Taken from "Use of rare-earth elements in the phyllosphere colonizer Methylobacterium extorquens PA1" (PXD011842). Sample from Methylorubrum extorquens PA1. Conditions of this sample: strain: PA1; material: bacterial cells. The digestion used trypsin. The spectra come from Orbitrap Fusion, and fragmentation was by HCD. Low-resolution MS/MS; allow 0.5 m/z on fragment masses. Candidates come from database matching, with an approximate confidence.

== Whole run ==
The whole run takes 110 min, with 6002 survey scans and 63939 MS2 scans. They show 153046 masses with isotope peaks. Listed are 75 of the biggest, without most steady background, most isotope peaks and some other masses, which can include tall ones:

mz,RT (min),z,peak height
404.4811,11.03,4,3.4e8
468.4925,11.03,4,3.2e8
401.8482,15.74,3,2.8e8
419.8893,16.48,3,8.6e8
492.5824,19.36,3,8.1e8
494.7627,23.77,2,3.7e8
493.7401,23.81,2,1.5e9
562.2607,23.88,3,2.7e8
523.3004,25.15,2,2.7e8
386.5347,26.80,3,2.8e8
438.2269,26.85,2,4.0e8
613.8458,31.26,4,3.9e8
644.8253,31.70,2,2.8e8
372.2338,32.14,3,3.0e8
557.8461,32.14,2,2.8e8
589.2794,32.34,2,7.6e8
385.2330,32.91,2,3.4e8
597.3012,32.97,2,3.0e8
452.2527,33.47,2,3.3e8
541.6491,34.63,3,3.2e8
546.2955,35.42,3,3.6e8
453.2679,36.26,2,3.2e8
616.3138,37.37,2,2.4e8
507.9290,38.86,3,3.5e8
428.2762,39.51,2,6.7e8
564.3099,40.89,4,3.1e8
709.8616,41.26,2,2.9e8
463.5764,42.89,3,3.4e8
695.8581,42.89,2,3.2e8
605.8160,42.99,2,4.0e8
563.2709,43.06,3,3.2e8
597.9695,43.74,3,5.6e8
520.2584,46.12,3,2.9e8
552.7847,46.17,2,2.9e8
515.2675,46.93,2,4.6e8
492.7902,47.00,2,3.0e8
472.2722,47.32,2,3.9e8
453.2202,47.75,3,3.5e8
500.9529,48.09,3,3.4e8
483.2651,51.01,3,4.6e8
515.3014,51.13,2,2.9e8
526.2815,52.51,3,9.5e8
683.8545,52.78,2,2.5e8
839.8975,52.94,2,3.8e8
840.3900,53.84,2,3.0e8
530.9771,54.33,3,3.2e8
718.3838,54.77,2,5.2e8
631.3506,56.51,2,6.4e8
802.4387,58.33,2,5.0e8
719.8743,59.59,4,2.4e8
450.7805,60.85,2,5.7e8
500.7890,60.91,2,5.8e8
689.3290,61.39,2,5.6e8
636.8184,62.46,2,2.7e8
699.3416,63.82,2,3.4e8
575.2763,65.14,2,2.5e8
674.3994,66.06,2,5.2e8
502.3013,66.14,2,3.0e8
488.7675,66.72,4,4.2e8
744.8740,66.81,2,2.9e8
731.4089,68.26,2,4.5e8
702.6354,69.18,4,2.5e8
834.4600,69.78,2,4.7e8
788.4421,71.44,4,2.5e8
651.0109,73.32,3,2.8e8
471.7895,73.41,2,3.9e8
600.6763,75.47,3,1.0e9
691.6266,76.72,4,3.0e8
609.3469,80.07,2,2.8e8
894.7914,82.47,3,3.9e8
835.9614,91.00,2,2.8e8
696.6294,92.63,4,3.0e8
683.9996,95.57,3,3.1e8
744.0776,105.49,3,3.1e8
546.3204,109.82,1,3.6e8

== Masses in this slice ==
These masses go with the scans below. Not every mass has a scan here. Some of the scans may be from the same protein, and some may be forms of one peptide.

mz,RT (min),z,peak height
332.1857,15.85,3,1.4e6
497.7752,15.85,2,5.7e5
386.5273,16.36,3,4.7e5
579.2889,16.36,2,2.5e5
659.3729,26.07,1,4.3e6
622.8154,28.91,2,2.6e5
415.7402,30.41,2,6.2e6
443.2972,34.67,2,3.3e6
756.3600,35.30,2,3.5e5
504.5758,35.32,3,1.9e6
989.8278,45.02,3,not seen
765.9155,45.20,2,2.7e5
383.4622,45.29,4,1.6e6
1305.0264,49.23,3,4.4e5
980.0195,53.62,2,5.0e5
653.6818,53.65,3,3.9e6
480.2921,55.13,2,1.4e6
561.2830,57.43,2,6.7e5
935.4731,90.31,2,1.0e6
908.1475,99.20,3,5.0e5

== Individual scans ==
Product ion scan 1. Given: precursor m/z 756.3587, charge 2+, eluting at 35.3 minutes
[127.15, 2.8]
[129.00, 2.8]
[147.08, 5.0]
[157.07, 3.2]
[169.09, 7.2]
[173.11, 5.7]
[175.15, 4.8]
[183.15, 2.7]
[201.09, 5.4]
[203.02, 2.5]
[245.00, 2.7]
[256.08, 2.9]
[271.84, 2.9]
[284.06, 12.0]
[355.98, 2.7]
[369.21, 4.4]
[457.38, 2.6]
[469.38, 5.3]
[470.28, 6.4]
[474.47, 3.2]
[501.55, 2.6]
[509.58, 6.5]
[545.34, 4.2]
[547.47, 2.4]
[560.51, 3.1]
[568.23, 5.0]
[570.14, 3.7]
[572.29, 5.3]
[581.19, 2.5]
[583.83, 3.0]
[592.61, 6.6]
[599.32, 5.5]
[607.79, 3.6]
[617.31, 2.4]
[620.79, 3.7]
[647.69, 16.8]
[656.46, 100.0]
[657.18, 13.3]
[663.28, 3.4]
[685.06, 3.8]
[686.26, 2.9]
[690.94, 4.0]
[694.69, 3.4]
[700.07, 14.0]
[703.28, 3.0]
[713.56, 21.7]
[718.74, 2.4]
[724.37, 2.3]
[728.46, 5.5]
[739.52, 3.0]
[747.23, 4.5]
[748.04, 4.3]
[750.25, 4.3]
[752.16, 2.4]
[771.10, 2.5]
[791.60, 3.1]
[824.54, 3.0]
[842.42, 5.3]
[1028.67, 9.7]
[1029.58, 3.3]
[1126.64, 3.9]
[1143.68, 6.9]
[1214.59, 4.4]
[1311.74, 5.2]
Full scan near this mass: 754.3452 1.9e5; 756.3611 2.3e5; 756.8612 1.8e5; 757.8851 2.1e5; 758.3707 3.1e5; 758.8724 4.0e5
Ranking:
#1 ISPADGEEPFNAHK	0.99
From: Polyphosphate kinase (ppk, A0A1S1P539, Methylorubrum extorquens)
Fragment ions: 147.08 [y_1], 284.06 [y_2], 469.38 [y_4], 713.56 [y_6], 842.42 [y_7], 1028.67 [y_9], 1143.68 [y_10], 1214.59 [y_11], 1311.74 [y_12], 656.46 [y_12++], 700.07 [y_13++], 201.09 [b_2], 369.21 [b_4], 824.54 [y_7-H2O], 1126.64 [y_10-NH3], 647.69 [y_12-H2O++], 183.15 [b_2-H2O], 173.11 [a_2], 1029.58 [y_9 isotope]

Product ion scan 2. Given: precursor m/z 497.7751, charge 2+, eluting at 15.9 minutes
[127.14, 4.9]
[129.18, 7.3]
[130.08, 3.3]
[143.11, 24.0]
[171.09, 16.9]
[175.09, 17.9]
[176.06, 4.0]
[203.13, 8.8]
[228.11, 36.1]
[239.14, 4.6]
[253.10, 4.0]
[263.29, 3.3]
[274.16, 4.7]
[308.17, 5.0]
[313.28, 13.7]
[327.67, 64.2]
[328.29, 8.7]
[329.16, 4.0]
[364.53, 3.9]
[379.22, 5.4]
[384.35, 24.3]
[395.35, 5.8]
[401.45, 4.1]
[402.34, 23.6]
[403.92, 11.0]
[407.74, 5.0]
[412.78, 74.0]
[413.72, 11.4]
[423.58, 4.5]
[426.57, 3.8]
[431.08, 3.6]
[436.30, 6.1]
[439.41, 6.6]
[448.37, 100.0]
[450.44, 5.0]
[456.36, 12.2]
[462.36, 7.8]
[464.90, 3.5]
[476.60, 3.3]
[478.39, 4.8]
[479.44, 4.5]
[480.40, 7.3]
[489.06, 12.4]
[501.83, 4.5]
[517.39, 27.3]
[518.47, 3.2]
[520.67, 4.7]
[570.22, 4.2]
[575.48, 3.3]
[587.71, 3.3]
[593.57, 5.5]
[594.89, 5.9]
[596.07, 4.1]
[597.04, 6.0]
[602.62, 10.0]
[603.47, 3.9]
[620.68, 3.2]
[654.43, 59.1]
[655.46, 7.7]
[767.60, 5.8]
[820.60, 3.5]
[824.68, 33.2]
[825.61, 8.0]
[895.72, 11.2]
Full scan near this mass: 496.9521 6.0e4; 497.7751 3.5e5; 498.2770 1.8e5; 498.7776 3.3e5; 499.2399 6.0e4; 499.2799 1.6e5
Ranking:
#1 VAGLHDQVR	0.99
From: Polyphosphate kinase (ppk, A0A1S1P539, Methylorubrum extorquens)
Fragment ions: 175.09 [y_1], 274.16 [y_2], 402.34 [y_3], 517.39 [y_4], 654.43 [y_5], 327.67 [y_5++], 767.60 [y_6], 824.68 [y_7], 412.78 [y_7++], 895.72 [y_8], 448.37 [y_8++], 171.09 [b_2], 228.11 [b_3], 478.39 [b_5], 593.57 [b_6], 820.60 [b_8], 403.92 [y_7-H2O++], 575.48 [b_6-H2O], 143.11 [a_2], 313.28 [a_4], 384.35 [y_3-H2O or y_6++], 489.06 [precursor-H2O++], 518.47 [y_4 isotope], 655.46 [y_5 isotope], 825.61 [y_7 isotope]

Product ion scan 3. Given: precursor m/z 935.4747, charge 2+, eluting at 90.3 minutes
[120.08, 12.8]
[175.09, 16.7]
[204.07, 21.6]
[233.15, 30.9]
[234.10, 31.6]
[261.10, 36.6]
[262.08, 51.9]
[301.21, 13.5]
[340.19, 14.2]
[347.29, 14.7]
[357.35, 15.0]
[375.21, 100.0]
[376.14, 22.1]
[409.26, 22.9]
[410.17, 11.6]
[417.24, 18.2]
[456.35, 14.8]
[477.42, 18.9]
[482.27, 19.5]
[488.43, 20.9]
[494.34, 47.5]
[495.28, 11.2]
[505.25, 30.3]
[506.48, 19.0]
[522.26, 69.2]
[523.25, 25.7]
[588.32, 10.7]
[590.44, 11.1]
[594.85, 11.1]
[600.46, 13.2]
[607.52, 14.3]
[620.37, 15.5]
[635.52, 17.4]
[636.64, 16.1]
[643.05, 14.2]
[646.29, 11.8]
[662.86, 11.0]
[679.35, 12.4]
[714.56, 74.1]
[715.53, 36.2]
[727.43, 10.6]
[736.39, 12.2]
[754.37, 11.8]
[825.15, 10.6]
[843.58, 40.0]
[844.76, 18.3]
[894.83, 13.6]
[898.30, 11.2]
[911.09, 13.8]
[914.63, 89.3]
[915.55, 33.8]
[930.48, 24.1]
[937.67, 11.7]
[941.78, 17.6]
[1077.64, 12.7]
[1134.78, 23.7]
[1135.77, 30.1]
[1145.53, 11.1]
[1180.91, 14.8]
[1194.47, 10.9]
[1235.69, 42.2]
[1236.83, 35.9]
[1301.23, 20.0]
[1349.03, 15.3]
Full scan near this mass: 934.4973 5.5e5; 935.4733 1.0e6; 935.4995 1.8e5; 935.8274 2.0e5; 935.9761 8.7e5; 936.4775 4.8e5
Ranking:
#1 IFNFITGYAEPAELER	0.99
From: Polyphosphate kinase (ppk, A0A1S1P539, Methylorubrum extorquens)
Fragment ions: 175.09 [y_1], 417.24 [y_3], 714.56 [y_6], 843.58 [y_7], 914.63 [y_8], 1077.64 [y_9], 1134.78 [y_10], 1235.69 [y_11], 1349.03 [y_12], 261.10 [b_2], 375.21 [b_3], 522.26 [b_4], 635.52 [b_5], 736.39 [b_6], 600.46 [y_5-NH3], 357.35 [b_3-H2O], 505.25 [b_4-NH3], 233.15 [a_2], 347.29 [a_3], 494.34 [a_4], 607.52 [a_5], 120.08 [immonium F], 376.14 [b_3 isotope], 523.25 [b_4 isotope], 715.53 [y_6 isotope], 844.76 [y_7 isotope], 915.55 [y_8 isotope], 1236.83 [y_11 isotope]

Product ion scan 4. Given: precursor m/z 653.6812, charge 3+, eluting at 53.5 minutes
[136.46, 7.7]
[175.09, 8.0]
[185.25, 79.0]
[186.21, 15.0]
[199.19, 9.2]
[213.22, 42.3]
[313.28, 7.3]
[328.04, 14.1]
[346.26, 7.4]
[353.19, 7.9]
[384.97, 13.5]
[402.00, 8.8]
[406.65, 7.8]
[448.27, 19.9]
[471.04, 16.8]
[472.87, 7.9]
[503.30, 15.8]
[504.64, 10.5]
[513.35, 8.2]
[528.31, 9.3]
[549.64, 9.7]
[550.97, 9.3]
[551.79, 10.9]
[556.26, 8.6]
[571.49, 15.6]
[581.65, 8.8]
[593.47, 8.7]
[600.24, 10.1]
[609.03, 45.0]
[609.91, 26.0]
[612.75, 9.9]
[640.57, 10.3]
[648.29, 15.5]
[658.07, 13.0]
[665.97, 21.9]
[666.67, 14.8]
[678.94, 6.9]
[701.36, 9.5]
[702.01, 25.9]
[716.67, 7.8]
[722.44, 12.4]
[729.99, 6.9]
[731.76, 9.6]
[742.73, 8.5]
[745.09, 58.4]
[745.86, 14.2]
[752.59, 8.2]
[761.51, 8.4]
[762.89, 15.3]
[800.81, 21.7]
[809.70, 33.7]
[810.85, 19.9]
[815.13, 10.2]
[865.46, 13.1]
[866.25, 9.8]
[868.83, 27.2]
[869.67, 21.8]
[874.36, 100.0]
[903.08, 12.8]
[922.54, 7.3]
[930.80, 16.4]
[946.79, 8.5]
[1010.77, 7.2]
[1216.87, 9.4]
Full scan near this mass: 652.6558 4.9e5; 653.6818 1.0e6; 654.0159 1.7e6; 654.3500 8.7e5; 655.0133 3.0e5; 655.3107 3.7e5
Ranking:
#1 VLEESANPNHPLLEQLR	0.99
From: Polyphosphate kinase (ppk, A0A1S1P539, Methylorubrum extorquens)
Fragment ions: 175.09 [y_1], 503.30 [y_8++], 1216.87 [y_10], 609.03 [y_10++], 406.65 [y_10+++], 665.97 [y_11++], 701.36 [y_12++], 745.09 [y_13++], 809.70 [y_14++], 874.36 [y_15++], 930.80 [y_16++], 213.22 [b_2], 528.31 [y_4-NH3], 185.25 [a_2]

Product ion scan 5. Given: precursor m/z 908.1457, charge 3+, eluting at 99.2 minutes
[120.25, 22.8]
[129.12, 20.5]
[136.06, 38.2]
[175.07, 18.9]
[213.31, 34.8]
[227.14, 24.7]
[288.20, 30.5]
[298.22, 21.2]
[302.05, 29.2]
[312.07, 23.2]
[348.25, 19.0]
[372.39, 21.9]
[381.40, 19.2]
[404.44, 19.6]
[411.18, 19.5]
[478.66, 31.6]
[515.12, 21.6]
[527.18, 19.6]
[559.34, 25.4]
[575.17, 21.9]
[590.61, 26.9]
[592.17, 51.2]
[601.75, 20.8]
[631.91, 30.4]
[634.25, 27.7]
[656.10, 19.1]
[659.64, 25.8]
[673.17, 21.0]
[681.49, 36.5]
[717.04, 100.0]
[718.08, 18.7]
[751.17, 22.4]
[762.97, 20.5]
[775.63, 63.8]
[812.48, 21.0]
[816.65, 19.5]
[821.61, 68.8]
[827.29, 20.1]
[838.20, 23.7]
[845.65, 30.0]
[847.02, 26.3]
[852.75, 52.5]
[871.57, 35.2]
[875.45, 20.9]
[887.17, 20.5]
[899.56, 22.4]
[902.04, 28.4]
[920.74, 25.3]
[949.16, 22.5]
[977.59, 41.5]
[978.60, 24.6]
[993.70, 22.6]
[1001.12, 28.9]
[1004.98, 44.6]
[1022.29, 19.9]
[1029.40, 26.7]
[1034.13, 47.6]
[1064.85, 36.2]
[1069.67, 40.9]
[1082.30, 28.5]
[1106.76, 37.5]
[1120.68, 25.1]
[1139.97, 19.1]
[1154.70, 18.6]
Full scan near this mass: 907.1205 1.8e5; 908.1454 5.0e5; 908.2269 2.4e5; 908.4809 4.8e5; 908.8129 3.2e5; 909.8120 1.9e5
Ranking:
#1 FNPLIAHVATPEAALAEGVFDEAALR	0.90
From: Threonylcarbamoyl-AMP synthase (KEC54_23045, A0AAX3WPG7, Methylorubrum extorquens)
Fragment ions: 175.07 [y_1], 288.20 [y_2], 559.34 [y_5], 821.61 [y_7], 920.74 [y_8], 977.59 [y_9], 1106.76 [y_10], 1034.13 [y_20++], 1069.67 [y_21++], 1064.85 [b_10], 902.04 [b_18++], 775.63 [b_7-H2O], 681.49 [y_13++ or b_13++], 717.04 [y_14++ or b_14++], 120.25 [immonium F], 978.60 [y_9 isotope]

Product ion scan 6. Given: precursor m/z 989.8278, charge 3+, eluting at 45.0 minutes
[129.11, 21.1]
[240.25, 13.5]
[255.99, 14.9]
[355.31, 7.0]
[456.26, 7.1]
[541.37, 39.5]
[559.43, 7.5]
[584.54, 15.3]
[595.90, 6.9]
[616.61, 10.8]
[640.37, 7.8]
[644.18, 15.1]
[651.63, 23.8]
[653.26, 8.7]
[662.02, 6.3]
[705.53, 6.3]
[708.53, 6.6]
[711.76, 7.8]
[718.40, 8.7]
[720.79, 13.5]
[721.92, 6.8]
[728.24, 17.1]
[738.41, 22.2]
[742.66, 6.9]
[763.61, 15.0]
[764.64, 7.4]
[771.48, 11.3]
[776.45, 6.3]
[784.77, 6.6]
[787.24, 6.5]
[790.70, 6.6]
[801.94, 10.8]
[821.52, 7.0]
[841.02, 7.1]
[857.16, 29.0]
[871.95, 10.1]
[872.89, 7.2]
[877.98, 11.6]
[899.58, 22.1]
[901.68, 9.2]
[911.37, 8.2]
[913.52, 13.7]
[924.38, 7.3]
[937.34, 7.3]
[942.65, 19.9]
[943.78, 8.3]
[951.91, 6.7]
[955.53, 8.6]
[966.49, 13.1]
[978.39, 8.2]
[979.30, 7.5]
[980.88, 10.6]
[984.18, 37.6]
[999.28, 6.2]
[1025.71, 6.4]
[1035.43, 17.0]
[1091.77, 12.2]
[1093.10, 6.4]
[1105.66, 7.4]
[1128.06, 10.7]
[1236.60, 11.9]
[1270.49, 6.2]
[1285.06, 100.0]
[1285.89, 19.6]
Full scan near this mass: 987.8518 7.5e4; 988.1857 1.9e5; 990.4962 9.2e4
Ranking:
#1 AAEKPSEADAKVESDAAEAAREPVLEAGR	0.90
From: Polyphosphate kinase (ppk, A0A1S1P539, Methylorubrum extorquens)
Fragment ions: 720.79 [y_14++], 821.52 [y_16++], 1035.43 [y_20++], 1128.06 [y_22++], 1236.60 [y_24++], 1285.06 [y_25++], 857.16 [y_25+++], 966.49 [y_28+++], 584.54 [b_6], 899.58 [b_9], 942.65 [a_10 or y_27+++], 984.18 [precursor-H2O+++]

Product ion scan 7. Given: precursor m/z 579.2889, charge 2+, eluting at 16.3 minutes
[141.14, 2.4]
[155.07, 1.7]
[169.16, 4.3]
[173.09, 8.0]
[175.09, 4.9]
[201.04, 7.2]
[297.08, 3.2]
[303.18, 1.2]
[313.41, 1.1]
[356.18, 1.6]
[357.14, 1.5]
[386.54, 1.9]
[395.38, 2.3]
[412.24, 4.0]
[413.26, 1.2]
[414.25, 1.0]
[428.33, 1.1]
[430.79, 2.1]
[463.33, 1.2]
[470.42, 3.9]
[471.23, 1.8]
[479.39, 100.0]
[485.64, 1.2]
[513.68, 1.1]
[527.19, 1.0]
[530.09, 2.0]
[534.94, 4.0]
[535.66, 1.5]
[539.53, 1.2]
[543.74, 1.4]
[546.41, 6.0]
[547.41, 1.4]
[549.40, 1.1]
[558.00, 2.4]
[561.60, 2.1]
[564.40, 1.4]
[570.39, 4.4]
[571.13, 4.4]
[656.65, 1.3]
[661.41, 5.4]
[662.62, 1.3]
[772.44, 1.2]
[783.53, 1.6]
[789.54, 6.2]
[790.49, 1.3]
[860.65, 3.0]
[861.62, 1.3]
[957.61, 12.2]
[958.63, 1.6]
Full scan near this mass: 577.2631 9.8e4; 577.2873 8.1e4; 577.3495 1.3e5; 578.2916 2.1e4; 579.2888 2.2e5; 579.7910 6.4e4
Ranking:
#1 AEPAQDGWKR	0.99
From: Dienelactone hydrolase family protein (KEC54_10230, A0AAX3WMI3, Methylorubrum extorquens)
Fragment ions: 175.09 [y_1], 546.41 [y_4], 661.41 [y_5], 789.54 [y_6], 395.38 [y_6++], 860.65 [y_7], 430.79 [y_7++], 957.61 [y_8], 201.04 [b_2], 470.42 [y_8-H2O++], 534.94 [y_9-H2O++], 173.09 [a_2], 479.39 [y_8++ or b_5-H2O], 570.39 [precursor-H2O++], 547.41 [y_4 isotope], 790.49 [y_6 isotope], 861.62 [y_7 isotope], 958.63 [y_8 isotope]

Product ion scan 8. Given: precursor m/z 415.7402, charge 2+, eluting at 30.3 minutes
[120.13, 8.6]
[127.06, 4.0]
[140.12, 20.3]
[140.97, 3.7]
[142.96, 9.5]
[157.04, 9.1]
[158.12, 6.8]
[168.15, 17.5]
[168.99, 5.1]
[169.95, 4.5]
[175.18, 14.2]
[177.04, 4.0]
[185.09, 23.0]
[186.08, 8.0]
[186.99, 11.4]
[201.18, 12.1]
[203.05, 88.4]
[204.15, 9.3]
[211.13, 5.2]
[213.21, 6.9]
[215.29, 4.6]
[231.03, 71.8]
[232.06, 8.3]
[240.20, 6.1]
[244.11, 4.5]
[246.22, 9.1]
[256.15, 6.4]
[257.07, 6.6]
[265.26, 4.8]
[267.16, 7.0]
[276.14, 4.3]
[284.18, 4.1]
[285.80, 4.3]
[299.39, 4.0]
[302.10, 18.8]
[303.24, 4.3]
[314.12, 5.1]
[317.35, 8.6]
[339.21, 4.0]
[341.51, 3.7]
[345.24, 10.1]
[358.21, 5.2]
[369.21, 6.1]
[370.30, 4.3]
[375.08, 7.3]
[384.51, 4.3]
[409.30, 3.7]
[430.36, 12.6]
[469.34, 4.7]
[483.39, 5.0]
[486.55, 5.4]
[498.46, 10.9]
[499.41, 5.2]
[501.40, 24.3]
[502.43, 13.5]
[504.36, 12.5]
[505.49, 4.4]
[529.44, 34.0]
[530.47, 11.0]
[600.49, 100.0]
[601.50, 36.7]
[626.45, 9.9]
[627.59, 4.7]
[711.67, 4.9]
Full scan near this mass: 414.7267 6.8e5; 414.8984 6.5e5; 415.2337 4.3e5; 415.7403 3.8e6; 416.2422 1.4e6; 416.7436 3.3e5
Ranking:
#1 TEALAARV	0.45
Fragment ions: 345.24 [y_3], 529.44 [y_5], 600.49 [y_6], 231.03 [b_2], 302.10 [b_3], 256.15 [y_2-H2O], 213.21 [b_2-H2O], 284.18 [b_3-H2O], 203.05 [a_2], 530.47 [y_5 isotope], 601.50 [y_6 isotope]

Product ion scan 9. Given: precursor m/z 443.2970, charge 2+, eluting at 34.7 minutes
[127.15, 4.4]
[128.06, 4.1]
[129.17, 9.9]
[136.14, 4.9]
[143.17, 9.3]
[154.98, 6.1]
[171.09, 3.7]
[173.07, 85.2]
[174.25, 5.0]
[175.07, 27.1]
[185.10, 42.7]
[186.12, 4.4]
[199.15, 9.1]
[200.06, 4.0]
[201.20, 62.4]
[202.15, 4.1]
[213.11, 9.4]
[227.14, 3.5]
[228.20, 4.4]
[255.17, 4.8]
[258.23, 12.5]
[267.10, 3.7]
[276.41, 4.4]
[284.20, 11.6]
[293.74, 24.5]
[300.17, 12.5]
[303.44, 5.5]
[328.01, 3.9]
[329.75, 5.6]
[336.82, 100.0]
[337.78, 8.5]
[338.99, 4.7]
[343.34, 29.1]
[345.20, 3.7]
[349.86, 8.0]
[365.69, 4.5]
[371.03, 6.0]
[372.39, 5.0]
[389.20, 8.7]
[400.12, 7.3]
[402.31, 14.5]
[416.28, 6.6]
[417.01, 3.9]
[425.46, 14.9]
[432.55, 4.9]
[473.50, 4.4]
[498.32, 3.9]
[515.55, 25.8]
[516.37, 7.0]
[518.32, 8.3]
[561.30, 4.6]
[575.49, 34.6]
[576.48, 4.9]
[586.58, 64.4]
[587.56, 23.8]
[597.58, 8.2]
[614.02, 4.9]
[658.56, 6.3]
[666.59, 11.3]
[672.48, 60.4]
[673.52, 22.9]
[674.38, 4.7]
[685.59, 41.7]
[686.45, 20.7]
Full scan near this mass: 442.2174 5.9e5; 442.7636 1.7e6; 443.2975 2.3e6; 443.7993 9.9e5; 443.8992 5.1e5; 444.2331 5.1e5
Ranking:
#1 SLVALVKR	0.99
From: Putative thiamine-phosphate pyrophosphorylase (TMP pyrophosphorylase) (TMP-PPase) (Thiamine-phosphate synthase) (KEC54_13310, A0A1P8QUG3, Methylorubrum extorquens)
Fragment ions: 175.07 [y_1], 303.44 [y_2], 402.31 [y_3], 515.55 [y_4], 258.23 [y_4++], 586.58 [y_5], 293.74 [y_5++], 685.59 [y_6], 201.20 [b_2], 300.17 [b_3], 173.07 [a_2], 343.34 [y_6++ or a_4], 516.37 [y_4 isotope], 587.56 [y_5 isotope], 686.45 [y_6 isotope]

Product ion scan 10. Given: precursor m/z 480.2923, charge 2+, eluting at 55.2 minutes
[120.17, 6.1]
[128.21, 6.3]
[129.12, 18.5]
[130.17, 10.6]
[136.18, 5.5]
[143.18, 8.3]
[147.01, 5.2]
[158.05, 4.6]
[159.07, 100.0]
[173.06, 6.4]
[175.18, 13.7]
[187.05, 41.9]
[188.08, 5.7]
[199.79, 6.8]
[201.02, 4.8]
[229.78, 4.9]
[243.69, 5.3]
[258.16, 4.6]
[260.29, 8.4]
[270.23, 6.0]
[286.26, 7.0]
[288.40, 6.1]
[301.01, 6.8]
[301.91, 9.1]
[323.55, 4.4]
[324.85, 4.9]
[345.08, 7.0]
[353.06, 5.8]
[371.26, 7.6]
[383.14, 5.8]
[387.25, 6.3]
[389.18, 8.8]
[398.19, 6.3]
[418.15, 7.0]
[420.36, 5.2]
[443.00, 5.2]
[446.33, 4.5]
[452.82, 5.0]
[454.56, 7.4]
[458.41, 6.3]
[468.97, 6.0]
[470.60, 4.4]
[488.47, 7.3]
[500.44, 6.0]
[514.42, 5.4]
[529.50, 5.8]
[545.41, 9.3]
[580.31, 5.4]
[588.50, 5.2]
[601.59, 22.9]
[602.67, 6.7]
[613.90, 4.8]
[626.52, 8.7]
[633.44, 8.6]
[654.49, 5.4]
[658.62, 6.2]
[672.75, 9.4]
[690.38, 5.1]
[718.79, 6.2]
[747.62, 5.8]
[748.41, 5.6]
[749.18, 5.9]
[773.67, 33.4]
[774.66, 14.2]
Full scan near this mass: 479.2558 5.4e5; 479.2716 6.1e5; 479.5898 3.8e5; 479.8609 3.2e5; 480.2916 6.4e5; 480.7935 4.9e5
Ranking:
#1 SVTALVELK	0.95
From: Polyphosphate kinase (ppk, A0A1S1P539, Methylorubrum extorquens)
Fragment ions: 389.18 [y_3], 488.47 [y_4], 601.59 [y_5], 672.75 [y_6], 773.67 [y_7], 187.05 [b_2], 288.40 [b_3], 129.12 [y_1-H2O], 654.49 [y_6-H2O], 270.23 [b_3-H2O], 159.07 [a_2], 260.29 [y_2 or a_3], 602.67 [y_5 isotope], 774.66 [y_7 isotope]

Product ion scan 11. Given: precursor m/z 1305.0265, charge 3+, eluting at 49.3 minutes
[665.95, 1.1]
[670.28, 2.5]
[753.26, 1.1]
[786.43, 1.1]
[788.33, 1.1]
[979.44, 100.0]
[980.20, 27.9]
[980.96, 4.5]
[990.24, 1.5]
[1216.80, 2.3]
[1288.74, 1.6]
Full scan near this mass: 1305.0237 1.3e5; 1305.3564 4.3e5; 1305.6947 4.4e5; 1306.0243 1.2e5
Ranking:
#1 VLAAAAVGDANTAAIVYEKQERLTADEAIAGDLSAAVVR	0.60
From: Tip attachment protein J domain-containing protein (Mchl_1583, B7KSU5, Methylorubrum extorquens), if the peptide is right
Fragment ions: 979.44 [y_19++ or b_20++]

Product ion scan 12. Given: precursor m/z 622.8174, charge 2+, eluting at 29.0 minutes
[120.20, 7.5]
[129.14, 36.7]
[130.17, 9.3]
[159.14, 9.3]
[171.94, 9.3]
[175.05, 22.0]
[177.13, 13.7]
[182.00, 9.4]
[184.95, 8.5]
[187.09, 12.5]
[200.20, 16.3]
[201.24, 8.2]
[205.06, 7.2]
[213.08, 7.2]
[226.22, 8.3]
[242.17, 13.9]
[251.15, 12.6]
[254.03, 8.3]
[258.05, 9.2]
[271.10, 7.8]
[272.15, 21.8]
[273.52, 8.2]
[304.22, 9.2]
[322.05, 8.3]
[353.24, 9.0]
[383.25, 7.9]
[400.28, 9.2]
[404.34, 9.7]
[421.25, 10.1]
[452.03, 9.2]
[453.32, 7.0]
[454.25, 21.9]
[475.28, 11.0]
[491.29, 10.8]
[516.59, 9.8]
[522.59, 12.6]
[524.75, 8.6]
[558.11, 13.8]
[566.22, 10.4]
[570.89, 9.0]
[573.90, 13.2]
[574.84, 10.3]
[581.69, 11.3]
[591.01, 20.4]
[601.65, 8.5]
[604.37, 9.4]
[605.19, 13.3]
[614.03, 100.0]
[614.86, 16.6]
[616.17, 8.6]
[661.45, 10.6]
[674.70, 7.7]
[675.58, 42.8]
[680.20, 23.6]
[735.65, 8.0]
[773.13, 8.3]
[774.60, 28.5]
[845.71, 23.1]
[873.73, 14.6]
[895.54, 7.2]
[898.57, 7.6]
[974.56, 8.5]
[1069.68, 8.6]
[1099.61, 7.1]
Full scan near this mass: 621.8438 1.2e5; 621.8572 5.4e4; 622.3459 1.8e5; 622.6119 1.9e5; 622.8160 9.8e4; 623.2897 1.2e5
Ranking:
#1 QAAEAVAEAAGTR	0.99
From: VWA domain-containing protein (KEC54_04325, A0AAX3WK92, Methylorubrum extorquens)
Fragment ions: 175.05 [y_1], 404.34 [y_4], 475.28 [y_5], 604.37 [y_6], 675.58 [y_7], 774.60 [y_8], 845.71 [y_9], 974.56 [y_10], 200.20 [b_2], 271.10 [b_3], 400.28 [b_4], 1099.61 [y_12-NH3], 383.25 [b_4-NH3], 453.32 [b_5-H2O], 454.25 [b_5-NH3], 895.54 [b_10-NH3], 614.03 [precursor-H2O++]

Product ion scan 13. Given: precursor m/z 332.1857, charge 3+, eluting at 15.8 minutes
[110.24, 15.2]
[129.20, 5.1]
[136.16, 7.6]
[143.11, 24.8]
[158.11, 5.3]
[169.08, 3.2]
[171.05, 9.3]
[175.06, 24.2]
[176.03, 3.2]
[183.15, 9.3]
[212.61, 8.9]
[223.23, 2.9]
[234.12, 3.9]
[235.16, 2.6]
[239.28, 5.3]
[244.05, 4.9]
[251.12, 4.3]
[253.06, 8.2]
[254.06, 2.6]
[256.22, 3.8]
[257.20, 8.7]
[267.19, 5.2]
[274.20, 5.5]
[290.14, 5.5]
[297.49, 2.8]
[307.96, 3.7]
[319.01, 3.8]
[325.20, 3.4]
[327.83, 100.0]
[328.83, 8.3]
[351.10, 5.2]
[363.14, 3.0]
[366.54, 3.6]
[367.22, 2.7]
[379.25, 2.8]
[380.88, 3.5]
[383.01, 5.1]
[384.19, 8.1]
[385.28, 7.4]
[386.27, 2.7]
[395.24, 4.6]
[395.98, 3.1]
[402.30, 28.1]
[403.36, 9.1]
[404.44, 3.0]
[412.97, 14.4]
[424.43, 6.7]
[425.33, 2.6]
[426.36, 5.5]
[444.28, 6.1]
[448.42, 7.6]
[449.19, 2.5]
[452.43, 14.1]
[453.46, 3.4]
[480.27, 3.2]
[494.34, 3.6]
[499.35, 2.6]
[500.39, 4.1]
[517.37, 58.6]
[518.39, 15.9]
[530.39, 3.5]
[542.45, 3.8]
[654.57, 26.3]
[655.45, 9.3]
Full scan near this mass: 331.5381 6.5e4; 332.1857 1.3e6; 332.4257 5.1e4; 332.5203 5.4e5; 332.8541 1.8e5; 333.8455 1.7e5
The same neutral mass as scan 2, in a different charge state and at about the same time. Recurring here: that scan's y_1, y_2, y_3, y_4, y_5, y_5++ and y_7++.
Ranking:
#1 VAGLHDQVR	0.99
From: Polyphosphate kinase (ppk, A0A1S1P539, Methylorubrum extorquens)
Fragment ions: 175.06 [y_1], 274.20 [y_2], 402.30 [y_3], 517.37 [y_4], 654.57 [y_5], 327.83 [y_5++], 412.97 [y_7++], 257.20 [y_2-NH3], 143.11 [a_2], 171.05 [b_2 or b_4++], 384.19 [y_6++ or y_3-H2O], 110.24 [immonium H], 403.36 [y_3 isotope], 518.39 [y_4 isotope], 655.45 [y_5 isotope]

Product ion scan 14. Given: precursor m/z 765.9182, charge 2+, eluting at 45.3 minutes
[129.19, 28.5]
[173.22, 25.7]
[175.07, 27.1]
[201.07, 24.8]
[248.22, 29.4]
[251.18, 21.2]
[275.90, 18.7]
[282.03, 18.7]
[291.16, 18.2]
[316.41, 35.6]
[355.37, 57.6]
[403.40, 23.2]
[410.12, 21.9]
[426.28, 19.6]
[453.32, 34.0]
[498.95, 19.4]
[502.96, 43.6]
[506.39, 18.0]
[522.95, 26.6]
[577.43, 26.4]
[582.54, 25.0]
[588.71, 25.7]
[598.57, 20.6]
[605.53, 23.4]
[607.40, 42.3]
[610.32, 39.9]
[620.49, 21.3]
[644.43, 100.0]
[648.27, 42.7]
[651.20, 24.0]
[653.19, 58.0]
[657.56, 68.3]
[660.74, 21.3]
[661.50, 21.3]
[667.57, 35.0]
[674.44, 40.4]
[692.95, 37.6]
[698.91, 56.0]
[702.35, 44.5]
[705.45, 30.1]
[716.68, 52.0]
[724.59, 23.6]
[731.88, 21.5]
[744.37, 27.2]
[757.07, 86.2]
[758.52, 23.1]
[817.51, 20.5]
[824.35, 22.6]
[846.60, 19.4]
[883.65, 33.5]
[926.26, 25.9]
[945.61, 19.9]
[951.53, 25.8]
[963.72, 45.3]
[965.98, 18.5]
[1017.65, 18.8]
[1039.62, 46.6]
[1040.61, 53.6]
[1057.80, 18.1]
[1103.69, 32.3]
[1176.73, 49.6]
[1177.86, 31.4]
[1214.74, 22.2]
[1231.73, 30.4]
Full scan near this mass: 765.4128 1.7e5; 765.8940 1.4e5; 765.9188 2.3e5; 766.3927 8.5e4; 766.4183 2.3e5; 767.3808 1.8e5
Ranking:
#1 LLQHIEEEIAHAK	0.98
From: Polyphosphate kinase (ppk, A0A1S1P539, Methylorubrum extorquens)
Fragment ions: 426.28 [y_4], 1039.62 [y_9], 1176.73 [y_10], 653.19 [y_11++], 605.53 [b_5], 657.56 [b_11++], 692.95 [b_12++], 129.19 [y_1-H2O], 846.60 [b_7-NH3], 577.43 [a_5], 355.37 [b_3 or y_3], 757.07 [precursor-H2O++], 1177.86 [y_10 isotope]

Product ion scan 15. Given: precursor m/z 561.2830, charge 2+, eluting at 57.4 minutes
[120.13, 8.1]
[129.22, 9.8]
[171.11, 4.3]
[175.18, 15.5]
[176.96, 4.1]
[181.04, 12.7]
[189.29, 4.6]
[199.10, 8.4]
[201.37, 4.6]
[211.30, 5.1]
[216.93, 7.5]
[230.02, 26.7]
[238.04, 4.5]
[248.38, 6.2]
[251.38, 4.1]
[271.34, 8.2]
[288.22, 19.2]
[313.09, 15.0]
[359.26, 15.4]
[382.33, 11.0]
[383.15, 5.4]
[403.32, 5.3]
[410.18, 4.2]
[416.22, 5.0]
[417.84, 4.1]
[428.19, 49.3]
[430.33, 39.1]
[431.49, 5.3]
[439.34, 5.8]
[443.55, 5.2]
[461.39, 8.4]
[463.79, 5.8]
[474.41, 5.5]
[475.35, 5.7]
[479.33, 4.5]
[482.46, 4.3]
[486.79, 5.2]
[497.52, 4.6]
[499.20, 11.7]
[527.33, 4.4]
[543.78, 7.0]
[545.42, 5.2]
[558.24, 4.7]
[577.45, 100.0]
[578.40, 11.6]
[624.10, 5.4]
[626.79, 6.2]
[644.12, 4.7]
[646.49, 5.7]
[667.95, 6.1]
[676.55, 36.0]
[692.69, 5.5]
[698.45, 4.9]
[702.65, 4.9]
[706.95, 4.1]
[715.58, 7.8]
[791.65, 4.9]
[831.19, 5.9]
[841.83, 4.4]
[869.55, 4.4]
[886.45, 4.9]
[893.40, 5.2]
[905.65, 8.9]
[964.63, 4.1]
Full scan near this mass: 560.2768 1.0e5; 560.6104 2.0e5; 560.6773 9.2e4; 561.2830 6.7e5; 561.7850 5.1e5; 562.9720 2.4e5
Ranking:
#1 ESGGDVFAAIR	0.99
From: Polyphosphate kinase (ppk, A0A1S1P539, Methylorubrum extorquens)
Fragment ions: 175.18 [y_1], 288.22 [y_2], 359.26 [y_3], 430.33 [y_4], 577.45 [y_5], 676.55 [y_6], 905.65 [y_9], 199.10 [b_2-H2O], 313.09 [b_4-H2O], 428.19 [b_5-H2O], 527.33 [b_6-H2O], 120.13 [immonium F], 431.49 [y_4 isotope], 578.40 [y_5 isotope]

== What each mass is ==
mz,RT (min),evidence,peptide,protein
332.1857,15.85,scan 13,VAGLHDQVR,ppk
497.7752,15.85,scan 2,VAGLHDQVR,ppk
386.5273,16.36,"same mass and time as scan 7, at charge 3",AEPAQDGWKR,Dienelactone hydrolase family protein (A0AAX3WMI3)
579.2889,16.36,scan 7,AEPAQDGWKR,Dienelactone hydrolase family protein (A0AAX3WMI3)
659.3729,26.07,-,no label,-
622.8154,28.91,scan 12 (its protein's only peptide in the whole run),QAAEAVAEAAGTR,VWA domain-containing protein (A0AAX3WK92) (rests on one peptide)
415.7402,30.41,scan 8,TEALAARV (only a guess),-
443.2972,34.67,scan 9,SLVALVKR,Putative thiamine-phosphate pyrophosphorylase (TMP pyrophosphorylase) (TMP-PPase) (Thiamine-phosphate synthase) (A0A1P8QUG3)
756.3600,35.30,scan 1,ISPADGEEPFNAHK,ppk
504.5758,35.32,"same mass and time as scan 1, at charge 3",ISPADGEEPFNAHK,ppk
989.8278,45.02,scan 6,AAEKPSEADAKVESDAAEAAREPVLEAGR,ppk
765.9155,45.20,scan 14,LLQHIEEEIAHAK,ppk
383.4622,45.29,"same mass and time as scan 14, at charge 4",LLQHIEEEIAHAK,ppk
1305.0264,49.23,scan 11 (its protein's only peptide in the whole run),VLAAAAVGDANTAAIVYEKQERLTADEAIAGDLSAAVVR (uncertain),"Tip attachment protein J domain-containing protein (B7KSU5), if the peptide is right (rests on one peptide)"
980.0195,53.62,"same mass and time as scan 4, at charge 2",VLEESANPNHPLLEQLR,ppk
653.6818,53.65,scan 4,VLEESANPNHPLLEQLR,ppk
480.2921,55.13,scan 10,SVTALVELK,ppk
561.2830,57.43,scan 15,ESGGDVFAAIR,ppk
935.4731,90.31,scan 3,IFNFITGYAEPAELER,ppk
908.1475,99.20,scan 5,FNPLIAHVATPEAALAEGVFDEAALR,Threonylcarbamoyl-AMP synthase (A0AAX3WPG7)

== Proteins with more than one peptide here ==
- Scans 1, 2, 3, 4, 6, 10, 13, 14 and 15: 8 peptides of Polyphosphate kinase (ppk, A0A1S1P539, Methylorubrum extorquens). These scans cover residues 50-78, 101-117, 134-142, 403-413, 471-479, 563-578, 590-602 and 745-758 of its 788 residues.